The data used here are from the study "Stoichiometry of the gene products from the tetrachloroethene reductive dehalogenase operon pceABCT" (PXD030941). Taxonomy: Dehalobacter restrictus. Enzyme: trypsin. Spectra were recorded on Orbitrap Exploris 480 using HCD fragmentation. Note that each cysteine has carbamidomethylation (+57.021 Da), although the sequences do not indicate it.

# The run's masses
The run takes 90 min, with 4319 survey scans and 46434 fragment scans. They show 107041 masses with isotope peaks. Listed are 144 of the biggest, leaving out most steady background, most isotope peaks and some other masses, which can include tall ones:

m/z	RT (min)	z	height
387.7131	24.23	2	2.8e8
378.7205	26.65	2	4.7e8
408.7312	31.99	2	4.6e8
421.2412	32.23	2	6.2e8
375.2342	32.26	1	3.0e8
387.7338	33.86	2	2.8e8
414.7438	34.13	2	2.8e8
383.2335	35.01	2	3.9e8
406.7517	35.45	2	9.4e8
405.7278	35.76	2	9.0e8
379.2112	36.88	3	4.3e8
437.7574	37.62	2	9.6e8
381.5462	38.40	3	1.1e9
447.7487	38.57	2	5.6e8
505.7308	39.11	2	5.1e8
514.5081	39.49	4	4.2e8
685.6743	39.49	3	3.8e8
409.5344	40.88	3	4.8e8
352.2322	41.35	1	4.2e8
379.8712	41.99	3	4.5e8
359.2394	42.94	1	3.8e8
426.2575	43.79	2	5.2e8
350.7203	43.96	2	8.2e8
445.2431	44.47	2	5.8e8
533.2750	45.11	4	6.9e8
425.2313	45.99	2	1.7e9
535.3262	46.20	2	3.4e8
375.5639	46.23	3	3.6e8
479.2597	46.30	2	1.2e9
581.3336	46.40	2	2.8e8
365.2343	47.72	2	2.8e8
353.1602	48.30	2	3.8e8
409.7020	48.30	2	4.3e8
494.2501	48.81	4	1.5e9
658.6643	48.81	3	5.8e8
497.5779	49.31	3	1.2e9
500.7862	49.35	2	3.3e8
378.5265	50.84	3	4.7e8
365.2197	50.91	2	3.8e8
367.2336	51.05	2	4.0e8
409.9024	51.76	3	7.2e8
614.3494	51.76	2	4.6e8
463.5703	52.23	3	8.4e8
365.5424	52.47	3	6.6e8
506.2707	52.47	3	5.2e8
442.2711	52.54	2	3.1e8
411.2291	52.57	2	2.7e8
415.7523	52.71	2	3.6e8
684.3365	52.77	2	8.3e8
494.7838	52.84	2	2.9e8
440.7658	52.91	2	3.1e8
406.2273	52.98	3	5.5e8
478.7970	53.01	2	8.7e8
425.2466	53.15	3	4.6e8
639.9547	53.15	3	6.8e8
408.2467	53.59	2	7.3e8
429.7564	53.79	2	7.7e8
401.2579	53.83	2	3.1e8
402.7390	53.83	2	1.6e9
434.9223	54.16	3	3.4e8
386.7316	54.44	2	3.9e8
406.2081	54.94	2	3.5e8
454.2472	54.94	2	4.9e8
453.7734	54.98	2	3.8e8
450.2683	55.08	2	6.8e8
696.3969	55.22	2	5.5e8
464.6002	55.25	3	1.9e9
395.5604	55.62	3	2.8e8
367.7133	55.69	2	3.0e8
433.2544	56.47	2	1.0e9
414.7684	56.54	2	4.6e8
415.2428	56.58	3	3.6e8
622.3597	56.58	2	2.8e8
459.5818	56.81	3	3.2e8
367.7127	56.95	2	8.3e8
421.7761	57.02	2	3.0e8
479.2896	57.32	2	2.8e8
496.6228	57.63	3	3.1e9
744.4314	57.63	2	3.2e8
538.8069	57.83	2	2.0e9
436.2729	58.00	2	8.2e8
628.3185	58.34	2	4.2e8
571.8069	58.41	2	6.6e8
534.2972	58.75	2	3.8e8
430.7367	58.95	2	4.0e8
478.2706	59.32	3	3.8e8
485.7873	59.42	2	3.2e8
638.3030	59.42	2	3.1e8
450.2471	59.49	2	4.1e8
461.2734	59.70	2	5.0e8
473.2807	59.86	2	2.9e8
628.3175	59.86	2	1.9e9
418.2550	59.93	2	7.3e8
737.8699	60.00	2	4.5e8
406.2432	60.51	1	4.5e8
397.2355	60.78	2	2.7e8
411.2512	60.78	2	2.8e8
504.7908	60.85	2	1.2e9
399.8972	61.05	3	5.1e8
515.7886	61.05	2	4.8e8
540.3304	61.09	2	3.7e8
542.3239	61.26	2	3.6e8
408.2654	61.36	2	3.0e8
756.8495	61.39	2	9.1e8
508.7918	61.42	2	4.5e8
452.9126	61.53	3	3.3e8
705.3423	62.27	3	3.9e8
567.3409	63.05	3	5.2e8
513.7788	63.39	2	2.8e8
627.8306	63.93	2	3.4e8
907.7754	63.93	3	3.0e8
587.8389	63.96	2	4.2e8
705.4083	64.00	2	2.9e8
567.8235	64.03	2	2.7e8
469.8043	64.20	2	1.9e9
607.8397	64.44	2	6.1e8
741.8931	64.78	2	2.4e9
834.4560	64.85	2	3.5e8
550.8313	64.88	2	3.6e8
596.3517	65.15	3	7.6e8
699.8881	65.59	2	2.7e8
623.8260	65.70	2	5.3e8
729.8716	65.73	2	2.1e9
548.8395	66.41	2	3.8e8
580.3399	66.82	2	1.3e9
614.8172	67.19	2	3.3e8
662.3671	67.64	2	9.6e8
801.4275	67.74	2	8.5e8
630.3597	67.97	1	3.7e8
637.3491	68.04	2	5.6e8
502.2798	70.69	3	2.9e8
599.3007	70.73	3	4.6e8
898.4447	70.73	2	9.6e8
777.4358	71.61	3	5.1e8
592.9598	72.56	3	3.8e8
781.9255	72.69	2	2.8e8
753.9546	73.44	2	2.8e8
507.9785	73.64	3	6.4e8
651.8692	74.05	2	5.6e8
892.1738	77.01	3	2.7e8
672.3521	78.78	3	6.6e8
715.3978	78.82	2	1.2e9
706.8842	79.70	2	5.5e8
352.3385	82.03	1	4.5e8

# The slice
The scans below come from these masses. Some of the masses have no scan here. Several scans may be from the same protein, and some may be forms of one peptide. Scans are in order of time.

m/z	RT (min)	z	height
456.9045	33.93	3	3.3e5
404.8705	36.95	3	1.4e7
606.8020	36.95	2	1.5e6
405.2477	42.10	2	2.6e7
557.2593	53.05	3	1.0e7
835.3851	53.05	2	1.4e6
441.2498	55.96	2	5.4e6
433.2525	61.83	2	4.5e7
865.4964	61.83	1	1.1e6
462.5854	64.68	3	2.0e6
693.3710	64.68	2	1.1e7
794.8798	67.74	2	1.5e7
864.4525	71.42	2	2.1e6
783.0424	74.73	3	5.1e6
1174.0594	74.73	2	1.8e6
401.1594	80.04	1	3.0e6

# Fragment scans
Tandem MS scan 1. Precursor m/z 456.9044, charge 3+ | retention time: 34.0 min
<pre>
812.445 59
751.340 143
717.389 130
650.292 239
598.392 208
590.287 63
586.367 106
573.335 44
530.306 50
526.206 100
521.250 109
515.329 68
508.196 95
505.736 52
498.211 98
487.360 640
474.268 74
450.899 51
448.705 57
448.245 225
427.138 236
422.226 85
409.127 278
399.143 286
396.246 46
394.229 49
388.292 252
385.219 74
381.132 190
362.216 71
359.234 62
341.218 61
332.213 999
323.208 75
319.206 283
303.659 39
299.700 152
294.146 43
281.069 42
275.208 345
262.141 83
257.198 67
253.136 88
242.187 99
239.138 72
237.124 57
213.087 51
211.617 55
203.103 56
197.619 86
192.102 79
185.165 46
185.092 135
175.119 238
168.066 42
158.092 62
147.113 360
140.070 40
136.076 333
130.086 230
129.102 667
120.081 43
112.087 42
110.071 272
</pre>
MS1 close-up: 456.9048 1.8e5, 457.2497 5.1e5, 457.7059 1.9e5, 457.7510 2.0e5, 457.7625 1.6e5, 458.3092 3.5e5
Interpretation: RAGHTEGSVDLAR 0.90
Protein: Riboflavin biosynthesis protein RibBA (ribBA, A0A857DHS9)
Peak assignments:
m/z 110.071: imm(H)
m/z 112.087: imm(R-NH3)
m/z 158.092: y1-NH3
m/z 175.119: y1
m/z 203.103: b4-NH3++
m/z 211.617: b4++
m/z 253.136: b5-H2O++
m/z 262.141: b5++
m/z 394.229: a4
m/z 422.226: b4
m/z 450.899: precursor-H2O+++
m/z 474.268: y4
m/z 505.736: b10++
m/z 573.335: y5
m/z 717.389: y7

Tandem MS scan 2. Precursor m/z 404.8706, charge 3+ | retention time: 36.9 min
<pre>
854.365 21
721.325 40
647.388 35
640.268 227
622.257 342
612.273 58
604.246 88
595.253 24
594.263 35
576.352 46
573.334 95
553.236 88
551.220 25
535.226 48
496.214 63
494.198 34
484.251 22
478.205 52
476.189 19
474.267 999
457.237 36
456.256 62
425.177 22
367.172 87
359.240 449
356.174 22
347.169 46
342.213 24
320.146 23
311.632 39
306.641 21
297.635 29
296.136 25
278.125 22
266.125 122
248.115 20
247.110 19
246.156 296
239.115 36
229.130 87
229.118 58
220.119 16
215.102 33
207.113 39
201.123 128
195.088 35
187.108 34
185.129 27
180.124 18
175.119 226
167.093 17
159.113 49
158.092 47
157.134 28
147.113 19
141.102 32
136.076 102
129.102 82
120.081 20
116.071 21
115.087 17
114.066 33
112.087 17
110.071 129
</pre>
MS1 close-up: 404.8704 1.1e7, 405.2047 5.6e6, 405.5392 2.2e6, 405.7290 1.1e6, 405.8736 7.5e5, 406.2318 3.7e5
Relative to scan 1, the neutral mass is about 156.10 Da lighter. The peaks in common include that scan's y1, y4 and y5. Moved by the same mass: that scan's b4 to 266.125 (b3 here).
Interpretation: AGHTEGSVDLAR 0.99
Protein: Riboflavin biosynthesis protein RibBA (ribBA, A0A857DHS9)
Peak assignments:
m/z 110.071: imm(H)
m/z 112.087: imm(R-NH3)
m/z 157.134: LA-CO internal
m/z 158.092: y1-NH3
m/z 159.113: SV-CO internal
m/z 167.093: GH-CO internal
m/z 175.119: y1
m/z 180.124: y3++
m/z 185.129: LA internal
m/z 187.108: SV internal
m/z 195.088: GH internal
m/z 201.123: DL-CO internal
m/z 215.102: VD internal
m/z 229.118: DL internal
m/z 229.130: y2-NH3
m/z 239.115: HT internal
m/z 246.156: y2
m/z 248.115: b3-H2O
m/z 266.125: b3
m/z 278.125: GHT-H2O internal
m/z 296.136: GHT internal
m/z 311.632: b7-H2O++
m/z 342.213: y3-NH3
m/z 359.240: y3
m/z 367.172: b4
m/z 425.177: GHTE internal
m/z 456.256: y4-H2O
m/z 457.237: y4-NH3
m/z 474.267: y4
m/z 478.205: b5-H2O
m/z 496.214: b5
m/z 535.226: b6-H2O
m/z 553.236: b6
m/z 573.334: y5
m/z 612.273: a7
m/z 622.257: b7-H2O
m/z 640.268: b7
m/z 721.325: b8-H2O
m/z 854.365: b9

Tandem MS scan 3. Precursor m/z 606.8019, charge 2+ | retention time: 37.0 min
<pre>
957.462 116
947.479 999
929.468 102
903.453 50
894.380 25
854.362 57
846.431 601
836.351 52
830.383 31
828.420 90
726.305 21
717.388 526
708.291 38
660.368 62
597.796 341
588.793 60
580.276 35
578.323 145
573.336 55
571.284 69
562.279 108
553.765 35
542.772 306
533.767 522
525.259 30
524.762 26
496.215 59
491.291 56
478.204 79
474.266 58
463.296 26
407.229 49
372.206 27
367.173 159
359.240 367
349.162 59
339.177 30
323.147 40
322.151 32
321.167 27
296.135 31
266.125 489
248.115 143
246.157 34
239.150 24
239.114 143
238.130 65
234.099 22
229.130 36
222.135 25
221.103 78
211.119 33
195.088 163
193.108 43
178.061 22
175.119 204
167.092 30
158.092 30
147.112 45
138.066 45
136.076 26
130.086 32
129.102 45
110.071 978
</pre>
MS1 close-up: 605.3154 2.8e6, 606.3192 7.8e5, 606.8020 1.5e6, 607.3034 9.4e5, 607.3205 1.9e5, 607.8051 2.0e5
Same neutral mass as scan 2, at another charge and at about the same time. The peaks in common include that scan's b4, b5, b9, y1, y2, y3, y4 and y5.
Interpretation: AGHTEGSVDLAR 0.99
Protein: Riboflavin biosynthesis protein RibBA (ribBA, A0A857DHS9)
Peak assignments:
m/z 110.071: imm(H)
m/z 158.092: y1-NH3
m/z 167.092: GH-CO internal
m/z 175.119: y1
m/z 195.088: GH internal
m/z 211.119: HT-CO internal
m/z 221.103: HT-H2O internal
m/z 229.130: y2-NH3
m/z 238.130: a3
m/z 239.114: HT internal
m/z 246.157: y2
m/z 248.115: b3-H2O
m/z 266.125: b3
m/z 296.135: GHT internal
m/z 339.177: a4
m/z 349.162: b4-H2O
m/z 359.240: y3
m/z 367.173: b4
m/z 474.266: y4
m/z 478.204: b5-H2O
m/z 496.215: b5
m/z 533.767: y10-H2O++
m/z 542.772: y10++
m/z 562.279: y11-H2O++
m/z 571.284: y11++
m/z 573.336: y5
m/z 597.796: precursor-H2O++
m/z 660.368: y6
m/z 717.388: y7
m/z 828.420: y8-H2O
m/z 836.351: b9-H2O
m/z 846.431: y8
m/z 854.362: b9
m/z 929.468: y9-H2O
m/z 947.479: y9

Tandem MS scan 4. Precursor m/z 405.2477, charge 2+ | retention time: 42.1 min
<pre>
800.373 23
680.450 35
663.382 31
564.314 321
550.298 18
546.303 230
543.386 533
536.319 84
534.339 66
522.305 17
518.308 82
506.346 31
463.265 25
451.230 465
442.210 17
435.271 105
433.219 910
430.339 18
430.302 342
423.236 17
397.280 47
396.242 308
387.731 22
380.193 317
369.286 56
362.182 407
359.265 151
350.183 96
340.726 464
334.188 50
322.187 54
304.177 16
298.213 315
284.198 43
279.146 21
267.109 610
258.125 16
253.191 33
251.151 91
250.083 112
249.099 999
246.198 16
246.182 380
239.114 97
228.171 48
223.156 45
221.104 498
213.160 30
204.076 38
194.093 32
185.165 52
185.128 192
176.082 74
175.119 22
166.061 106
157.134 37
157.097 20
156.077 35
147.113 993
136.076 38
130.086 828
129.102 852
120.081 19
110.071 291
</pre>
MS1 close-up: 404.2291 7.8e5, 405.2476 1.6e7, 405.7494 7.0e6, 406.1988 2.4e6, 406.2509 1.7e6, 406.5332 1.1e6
Interpretation: EHLALVK 0.50; else EHIALVK 0.50
Protein: Riboflavin biosynthesis protein RibBA (ribBA, A0A857DHS9)
Peak assignments (first sequence):
m/z 110.071: imm(H)
m/z 129.102: y1-H2O
m/z 130.086: y1-NH3
m/z 147.113: y1
m/z 157.134: LA-CO internal
m/z 185.128: LA internal
m/z 185.165: LV-CO internal
m/z 213.160: LV internal
m/z 223.156: HL-CO internal
m/z 228.171: y2-H2O
m/z 239.114: a2
m/z 246.182: y2
m/z 249.099: b2-H2O
m/z 251.151: HL internal
m/z 267.109: b2
m/z 284.198: ALV internal
m/z 298.213: LAL internal
m/z 322.187: HLA internal
m/z 340.726: y6++
m/z 359.265: y3
m/z 362.182: b3-H2O
m/z 380.193: b3
m/z 396.242: precursor-H2O++
m/z 397.280: LALV internal
m/z 423.236: a4
m/z 430.302: y4
m/z 433.219: b4-H2O
m/z 435.271: HLAL internal
m/z 451.230: b4
m/z 536.319: a5
m/z 543.386: y5
m/z 546.303: b5-H2O
m/z 564.314: b5
m/z 663.382: b6
m/z 680.450: y6

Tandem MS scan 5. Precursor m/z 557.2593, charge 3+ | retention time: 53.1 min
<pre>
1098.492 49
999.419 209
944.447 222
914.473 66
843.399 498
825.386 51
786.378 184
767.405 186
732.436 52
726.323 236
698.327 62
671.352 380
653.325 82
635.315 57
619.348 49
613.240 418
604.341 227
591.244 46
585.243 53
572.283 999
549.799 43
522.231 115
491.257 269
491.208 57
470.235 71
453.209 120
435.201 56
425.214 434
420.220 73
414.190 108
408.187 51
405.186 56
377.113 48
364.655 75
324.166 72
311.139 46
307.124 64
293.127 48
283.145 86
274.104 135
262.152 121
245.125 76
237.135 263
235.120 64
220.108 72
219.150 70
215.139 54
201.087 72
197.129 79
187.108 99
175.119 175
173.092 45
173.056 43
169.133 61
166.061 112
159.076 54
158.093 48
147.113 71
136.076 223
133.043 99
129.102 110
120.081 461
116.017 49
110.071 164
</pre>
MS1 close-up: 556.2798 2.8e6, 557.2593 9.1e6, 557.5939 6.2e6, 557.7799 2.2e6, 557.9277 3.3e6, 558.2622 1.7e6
Interpretation: VHSECLTGDVFYSR 0.99
Protein: Riboflavin biosynthesis protein RibBA (ribBA, A0A857DHS9)
Peak assignments:
m/z 110.071: imm(H)
m/z 120.081: imm(F)
m/z 133.043: imm(C(cam))
m/z 136.076: imm(Y)
m/z 158.093: y1-NH3
m/z 159.076: TG internal
m/z 173.056: GD internal
m/z 175.119: y1
m/z 197.129: LT-H2O internal
m/z 215.139: LT internal
m/z 237.135: b2
m/z 245.125: y2-NH3
m/z 262.152: y2
m/z 274.104: TGD internal
m/z 283.145: FY-CO internal
m/z 307.124: b5++
m/z 311.139: FY internal
m/z 324.166: b3
m/z 377.113: SEC internal
m/z 405.186: b7-H2O++
m/z 408.187: y3-NH3
m/z 414.190: b7++
m/z 425.214: y3
m/z 435.201: b4-H2O
m/z 453.209: b4
m/z 491.208: b9-H2O++
m/z 572.283: y4
m/z 585.243: a5
m/z 613.240: b5
m/z 671.352: y5
m/z 698.327: a6
m/z 726.323: b6
m/z 786.378: y6
m/z 825.386: y7-H2O
m/z 843.399: y7
m/z 944.447: y8
m/z 999.419: b9
m/z 1098.492: b10

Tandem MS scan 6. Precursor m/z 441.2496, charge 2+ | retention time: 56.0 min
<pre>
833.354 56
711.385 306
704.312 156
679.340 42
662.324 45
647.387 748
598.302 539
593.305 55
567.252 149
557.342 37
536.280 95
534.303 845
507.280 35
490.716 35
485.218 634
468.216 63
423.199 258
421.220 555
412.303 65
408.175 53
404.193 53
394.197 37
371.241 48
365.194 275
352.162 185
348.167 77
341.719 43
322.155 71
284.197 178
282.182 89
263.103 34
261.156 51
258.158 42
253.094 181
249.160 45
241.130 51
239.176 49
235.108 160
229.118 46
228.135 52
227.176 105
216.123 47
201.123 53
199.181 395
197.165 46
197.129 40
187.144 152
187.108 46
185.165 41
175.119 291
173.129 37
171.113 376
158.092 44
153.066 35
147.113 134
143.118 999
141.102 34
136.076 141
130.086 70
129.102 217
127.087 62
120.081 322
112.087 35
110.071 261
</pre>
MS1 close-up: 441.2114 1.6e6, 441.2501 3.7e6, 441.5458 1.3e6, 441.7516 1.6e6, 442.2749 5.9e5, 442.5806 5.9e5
Interpretation: GLLLYM[+15.9949]R 0.99
Protein: Riboflavin biosynthesis protein RibBA (ribBA, A0A857DHS9)
Peak assignments:
m/z 112.087: imm(R-NH3)
m/z 136.076: imm(Y)
m/z 143.118: a2
m/z 158.092: y1-NH3
m/z 171.113: b2
m/z 175.119: y1
m/z 258.158: y2-CH4SO
m/z 284.197: b3
m/z 322.155: y2
m/z 421.220: y3-CH4SO
m/z 485.218: y3
m/z 534.303: y4-CH4SO
m/z 598.302: y4
m/z 647.387: y5-CH4SO
m/z 711.385: y5

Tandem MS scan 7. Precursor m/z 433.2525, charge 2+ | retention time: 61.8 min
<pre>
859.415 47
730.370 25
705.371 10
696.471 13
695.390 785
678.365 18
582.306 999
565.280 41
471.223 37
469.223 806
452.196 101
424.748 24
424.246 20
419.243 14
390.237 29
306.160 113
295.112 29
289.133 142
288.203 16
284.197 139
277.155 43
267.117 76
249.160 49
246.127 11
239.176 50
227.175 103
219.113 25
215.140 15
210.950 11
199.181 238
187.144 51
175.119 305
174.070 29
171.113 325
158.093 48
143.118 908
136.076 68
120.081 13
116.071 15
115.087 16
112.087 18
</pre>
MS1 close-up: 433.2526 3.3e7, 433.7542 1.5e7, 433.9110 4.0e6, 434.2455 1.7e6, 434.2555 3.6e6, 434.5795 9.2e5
Relative to scan 6, this peptide measures about 15.99 Da lighter. Shared peaks include scan 6's b2, b3 and y1. Moved by the same mass: that scan's y2 to 306.160, y3 to 469.223, y4 to 582.306, y5 to 695.390.
Interpretation: GLLLYMR 0.99
Protein: Riboflavin biosynthesis protein RibBA (ribBA, A0A857DHS9)
Peak assignments:
m/z 112.087: imm(R-NH3)
m/z 136.076: imm(Y)
m/z 143.118: a2
m/z 158.093: y1-NH3
m/z 171.113: b2
m/z 175.119: y1
m/z 199.181: LL-CO internal
m/z 227.175: LL internal
m/z 249.160: LY-CO internal
m/z 267.117: YM-CO internal
m/z 277.155: LY internal
m/z 284.197: b3
m/z 289.133: y2-NH3
m/z 295.112: YM internal
m/z 306.160: y2
m/z 390.237: LLY internal
m/z 424.246: precursor-H2O++
m/z 452.196: y3-NH3
m/z 469.223: y3
m/z 565.280: y4-NH3
m/z 582.306: y4
m/z 678.365: y5-NH3
m/z 695.390: y5

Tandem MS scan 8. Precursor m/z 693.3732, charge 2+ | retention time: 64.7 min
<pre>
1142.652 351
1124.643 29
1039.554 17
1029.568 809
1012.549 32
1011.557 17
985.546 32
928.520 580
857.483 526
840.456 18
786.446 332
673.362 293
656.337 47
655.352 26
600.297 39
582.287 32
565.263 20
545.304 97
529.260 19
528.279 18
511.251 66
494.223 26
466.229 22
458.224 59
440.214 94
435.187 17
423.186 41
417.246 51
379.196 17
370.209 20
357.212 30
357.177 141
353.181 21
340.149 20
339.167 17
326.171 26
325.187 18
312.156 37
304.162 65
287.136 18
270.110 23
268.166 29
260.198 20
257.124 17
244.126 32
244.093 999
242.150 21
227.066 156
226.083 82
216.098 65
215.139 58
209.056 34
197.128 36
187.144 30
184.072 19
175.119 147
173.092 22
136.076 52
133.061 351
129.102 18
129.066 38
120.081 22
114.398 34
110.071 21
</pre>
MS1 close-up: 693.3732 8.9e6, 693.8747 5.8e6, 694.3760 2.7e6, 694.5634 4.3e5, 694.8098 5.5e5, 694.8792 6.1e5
Interpretation: DQLTAAIQQIER 0.99
Protein: Riboflavin biosynthesis protein RibBA (ribBA, A0A857DHS9)
Peak assignments:
m/z 173.092: TA internal
m/z 175.119: y1
m/z 187.144: LT-CO internal
m/z 197.128: LT-H2O internal
m/z 215.139: LT internal
m/z 216.098: a2
m/z 226.083: b2-H2O
m/z 227.066: b2-NH3
m/z 242.150: QL internal
m/z 244.093: b2
m/z 257.124: QQ internal
m/z 287.136: y2-NH3
m/z 304.162: y2
m/z 339.167: b3-H2O
m/z 340.149: b3-NH3
m/z 357.177: b3
m/z 357.212: LTAA internal
m/z 370.209: IQQ internal
m/z 417.246: y3
m/z 440.214: b4-H2O
m/z 458.224: b4
m/z 511.251: b5-H2O
m/z 528.279: y4-NH3
m/z 529.260: b5
m/z 545.304: y4
m/z 582.287: b6-H2O
m/z 600.297: b6
m/z 655.352: y5-H2O
m/z 656.337: y5-NH3
m/z 673.362: y5
m/z 786.446: y6
m/z 840.456: y7-NH3
m/z 857.483: y7
m/z 928.520: y8
m/z 1011.557: y9-H2O
m/z 1012.549: y9-NH3
m/z 1029.568: y9
m/z 1124.643: y10-H2O
m/z 1142.652: y10

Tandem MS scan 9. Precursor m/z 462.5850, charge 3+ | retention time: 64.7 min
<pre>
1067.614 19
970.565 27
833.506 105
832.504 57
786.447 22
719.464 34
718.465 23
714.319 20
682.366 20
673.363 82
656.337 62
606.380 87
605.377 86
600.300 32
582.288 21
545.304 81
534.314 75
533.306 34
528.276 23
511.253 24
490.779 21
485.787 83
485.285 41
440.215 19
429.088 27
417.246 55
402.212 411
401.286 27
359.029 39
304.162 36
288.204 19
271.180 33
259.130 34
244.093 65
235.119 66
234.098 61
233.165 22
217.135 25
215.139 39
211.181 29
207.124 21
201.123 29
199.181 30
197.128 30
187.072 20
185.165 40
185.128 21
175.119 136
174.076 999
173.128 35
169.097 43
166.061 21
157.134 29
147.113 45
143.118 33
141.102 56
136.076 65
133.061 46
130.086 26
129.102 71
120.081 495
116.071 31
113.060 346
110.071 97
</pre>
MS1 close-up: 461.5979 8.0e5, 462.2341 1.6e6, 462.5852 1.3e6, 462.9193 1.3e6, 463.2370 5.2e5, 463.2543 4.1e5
The same neutral mass as scan 8, in a different charge state and at about the same time. Shared peaks include scan 8's b2, b6, y1, y2, y3, y4, y5 and y6.
Interpretation: DQLTAAIQQIER 0.90
Protein: Riboflavin biosynthesis protein RibBA (ribBA, A0A857DHS9)
Peak assignments:
m/z 175.119: y1
m/z 244.093: b2
m/z 304.162: y2
m/z 417.246: y3
m/z 440.215: b4-H2O
m/z 511.253: b5-H2O
m/z 528.276: y4-NH3
m/z 545.304: y4
m/z 582.288: b6-H2O
m/z 600.300: b6
m/z 656.337: y5-NH3
m/z 673.363: y5
m/z 786.447: y6
Looks chimeric with: FPAPHNLGFLLR [z=3] - y2 288.204, y3 401.286, y5 605.377, y6 718.465, y7 832.504

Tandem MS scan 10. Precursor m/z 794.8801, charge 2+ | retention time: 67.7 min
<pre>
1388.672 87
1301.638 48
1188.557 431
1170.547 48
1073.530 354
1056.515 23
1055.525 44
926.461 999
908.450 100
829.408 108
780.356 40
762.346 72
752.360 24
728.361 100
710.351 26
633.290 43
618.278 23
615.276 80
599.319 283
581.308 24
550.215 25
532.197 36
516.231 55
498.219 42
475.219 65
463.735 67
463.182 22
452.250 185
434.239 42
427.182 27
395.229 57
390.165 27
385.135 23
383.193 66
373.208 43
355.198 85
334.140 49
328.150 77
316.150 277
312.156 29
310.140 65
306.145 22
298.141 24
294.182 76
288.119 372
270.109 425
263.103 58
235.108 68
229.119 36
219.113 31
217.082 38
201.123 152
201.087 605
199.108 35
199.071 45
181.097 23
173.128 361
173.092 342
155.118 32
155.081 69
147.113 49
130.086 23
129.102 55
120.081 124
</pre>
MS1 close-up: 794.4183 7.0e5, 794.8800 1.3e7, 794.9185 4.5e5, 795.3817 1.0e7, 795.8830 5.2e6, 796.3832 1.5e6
Interpretation: AESIDFPTEFGTFK 0.99
Protein: Riboflavin biosynthesis protein RibBA (ribBA, A0A857DHS9)
Peak assignments:
m/z 120.081: imm(F)
m/z 129.102: y1-H2O
m/z 130.086: y1-NH3
m/z 147.113: y1
m/z 173.092: a2
m/z 173.128: SI-CO internal
m/z 181.097: PT-H2O internal
m/z 199.071: ES-H2O internal
m/z 199.108: PT internal
m/z 201.087: b2
m/z 201.123: SI internal
m/z 217.082: ES internal
m/z 229.119: ID internal
m/z 235.108: DF-CO internal
m/z 263.103: DF internal
m/z 270.109: b3-H2O
m/z 288.119: b3
m/z 294.182: y2
m/z 298.141: SID-H2O internal
m/z 306.145: FGT internal
m/z 310.140: PTE-H2O internal
m/z 316.150: SID internal
m/z 328.150: PTE internal
m/z 334.140: EFG internal
m/z 383.193: b4-H2O
m/z 395.229: y3
m/z 434.239: y4-H2O
m/z 452.250: y4
m/z 463.735: y8++
m/z 475.219: FPTE internal
m/z 498.219: b5-H2O
m/z 516.231: b5
m/z 581.308: y5-H2O
m/z 599.319: y5
m/z 633.290: PTEFGT internal
m/z 710.351: y6-H2O
m/z 728.361: y6
m/z 829.408: y7
m/z 908.450: y8-H2O
m/z 926.461: y8
m/z 1055.525: y9-H2O
m/z 1073.530: y9
m/z 1170.547: y10-H2O
m/z 1188.557: y10
m/z 1301.638: y11
m/z 1388.672: y12

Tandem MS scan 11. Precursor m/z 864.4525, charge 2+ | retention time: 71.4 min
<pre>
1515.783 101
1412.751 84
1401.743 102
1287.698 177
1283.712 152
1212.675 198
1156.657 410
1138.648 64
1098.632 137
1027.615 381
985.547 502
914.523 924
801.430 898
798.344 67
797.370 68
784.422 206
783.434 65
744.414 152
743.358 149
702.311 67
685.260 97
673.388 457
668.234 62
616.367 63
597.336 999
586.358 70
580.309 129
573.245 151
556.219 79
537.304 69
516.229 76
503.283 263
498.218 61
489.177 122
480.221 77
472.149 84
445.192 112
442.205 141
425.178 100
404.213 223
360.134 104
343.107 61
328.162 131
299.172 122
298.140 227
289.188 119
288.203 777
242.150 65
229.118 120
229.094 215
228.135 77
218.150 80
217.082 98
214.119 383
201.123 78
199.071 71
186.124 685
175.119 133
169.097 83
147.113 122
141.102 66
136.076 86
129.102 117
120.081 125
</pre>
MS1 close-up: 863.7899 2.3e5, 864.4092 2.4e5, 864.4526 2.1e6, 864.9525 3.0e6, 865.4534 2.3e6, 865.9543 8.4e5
Interpretation: DTVEANLALGFPPDLR 0.99
Protein: Riboflavin biosynthesis protein RibBA (ribBA, A0A857DHS9)
Peak assignments:
m/z 120.081: imm(F)
m/z 175.119: y1
m/z 199.071: b2-H2O
m/z 201.123: TV internal
m/z 217.082: b2
m/z 228.135: NL internal
m/z 229.118: VE internal
m/z 242.150: ALG internal
m/z 288.203: y2
m/z 298.140: b3-H2O
m/z 299.172: ANL internal
m/z 445.192: b4
m/z 498.218: b5-H2O
m/z 516.229: b5
m/z 580.309: y5-NH3
m/z 597.336: y5
m/z 743.358: b7
m/z 797.370: b8-NH3
m/z 801.430: y7
m/z 985.547: y9
m/z 1098.632: y10
m/z 1212.675: y11
m/z 1283.712: y12
m/z 1412.751: y13

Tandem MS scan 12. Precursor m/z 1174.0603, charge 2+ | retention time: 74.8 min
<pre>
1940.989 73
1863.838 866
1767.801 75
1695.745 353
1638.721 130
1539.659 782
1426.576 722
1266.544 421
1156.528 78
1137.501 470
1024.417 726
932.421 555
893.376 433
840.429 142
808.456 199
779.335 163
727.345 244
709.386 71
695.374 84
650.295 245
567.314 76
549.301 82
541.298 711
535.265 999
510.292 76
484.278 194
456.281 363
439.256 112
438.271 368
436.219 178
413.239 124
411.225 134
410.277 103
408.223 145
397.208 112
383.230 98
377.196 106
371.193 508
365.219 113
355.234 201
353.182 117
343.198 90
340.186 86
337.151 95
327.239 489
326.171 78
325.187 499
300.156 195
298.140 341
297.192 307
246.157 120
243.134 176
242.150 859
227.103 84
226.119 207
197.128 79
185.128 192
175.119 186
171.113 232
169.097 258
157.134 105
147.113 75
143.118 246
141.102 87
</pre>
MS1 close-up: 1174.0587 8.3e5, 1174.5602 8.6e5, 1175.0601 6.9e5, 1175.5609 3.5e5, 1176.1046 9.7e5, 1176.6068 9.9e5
Interpretation: LAGLEPAGVLCEIMNEDGTMAR 0.99
Protein: Riboflavin biosynthesis protein RibBA (ribBA, A0A857DHS9)
Peak assignments:
m/z 141.102: PA-CO internal
m/z 143.118: GL-CO internal
m/z 157.134: a2
m/z 169.097: PA internal
m/z 171.113: GL internal
m/z 175.119: y1
m/z 185.128: b2
m/z 226.119: PAG internal
m/z 227.103: EP internal
m/z 242.150: b3
m/z 243.134: LE internal
m/z 246.157: y2
m/z 298.140: EPA internal
m/z 300.156: GLE internal
m/z 325.187: PAGV internal
m/z 327.239: a4
m/z 340.186: LEP internal
m/z 355.234: b4
m/z 371.193: AGLE internal
m/z 377.196: y3
m/z 397.208: GLEP internal
m/z 411.225: LEPA internal
m/z 438.271: PAGVL internal
m/z 456.281: a5
m/z 484.278: b5
m/z 535.265: y5
m/z 650.295: y6
m/z 709.386: b8
m/z 779.335: y7
m/z 808.456: b9
m/z 893.376: y8
m/z 932.421: y17++
m/z 1024.417: y9
m/z 1137.501: y10
m/z 1266.544: y11
m/z 1426.576: y12
m/z 1539.659: y13
m/z 1638.721: y14
m/z 1695.745: y15
m/z 1863.838: y17

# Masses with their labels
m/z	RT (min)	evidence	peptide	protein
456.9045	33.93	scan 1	RAGHTEGSVDLAR	ribBA
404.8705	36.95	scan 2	AGHTEGSVDLAR	ribBA
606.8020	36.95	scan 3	AGHTEGSVDLAR	ribBA
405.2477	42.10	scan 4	EHLALVK (I or L uncertain)	ribBA
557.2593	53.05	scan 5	VHSECLTGDVFYSR	ribBA
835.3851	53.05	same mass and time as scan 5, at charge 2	VHSECLTGDVFYSR	ribBA
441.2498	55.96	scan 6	GLLLYM[+15.9949]R	ribBA
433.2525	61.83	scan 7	GLLLYMR	ribBA
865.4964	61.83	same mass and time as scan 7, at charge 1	GLLLYMR	ribBA
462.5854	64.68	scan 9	DQLTAAIQQIER	ribBA
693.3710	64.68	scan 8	DQLTAAIQQIER	ribBA
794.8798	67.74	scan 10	AESIDFPTEFGTFK	ribBA
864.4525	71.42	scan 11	DTVEANLALGFPPDLR	ribBA
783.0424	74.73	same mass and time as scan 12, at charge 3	LAGLEPAGVLCEIMNEDGTMAR	ribBA
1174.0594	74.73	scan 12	LAGLEPAGVLCEIMNEDGTMAR	ribBA
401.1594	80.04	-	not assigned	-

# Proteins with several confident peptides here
- Scans 1, 2, 3, 4, 5, 6, 7, 8, 9, 10, 11 and 12: 9 peptides of Riboflavin biosynthesis protein RibBA (ribBA, A0A857DHS9). These scans cover residues 144-178, 213-226, 238-244, 257-270, 276-287, 291-297 and 320-335 of its 405 residues.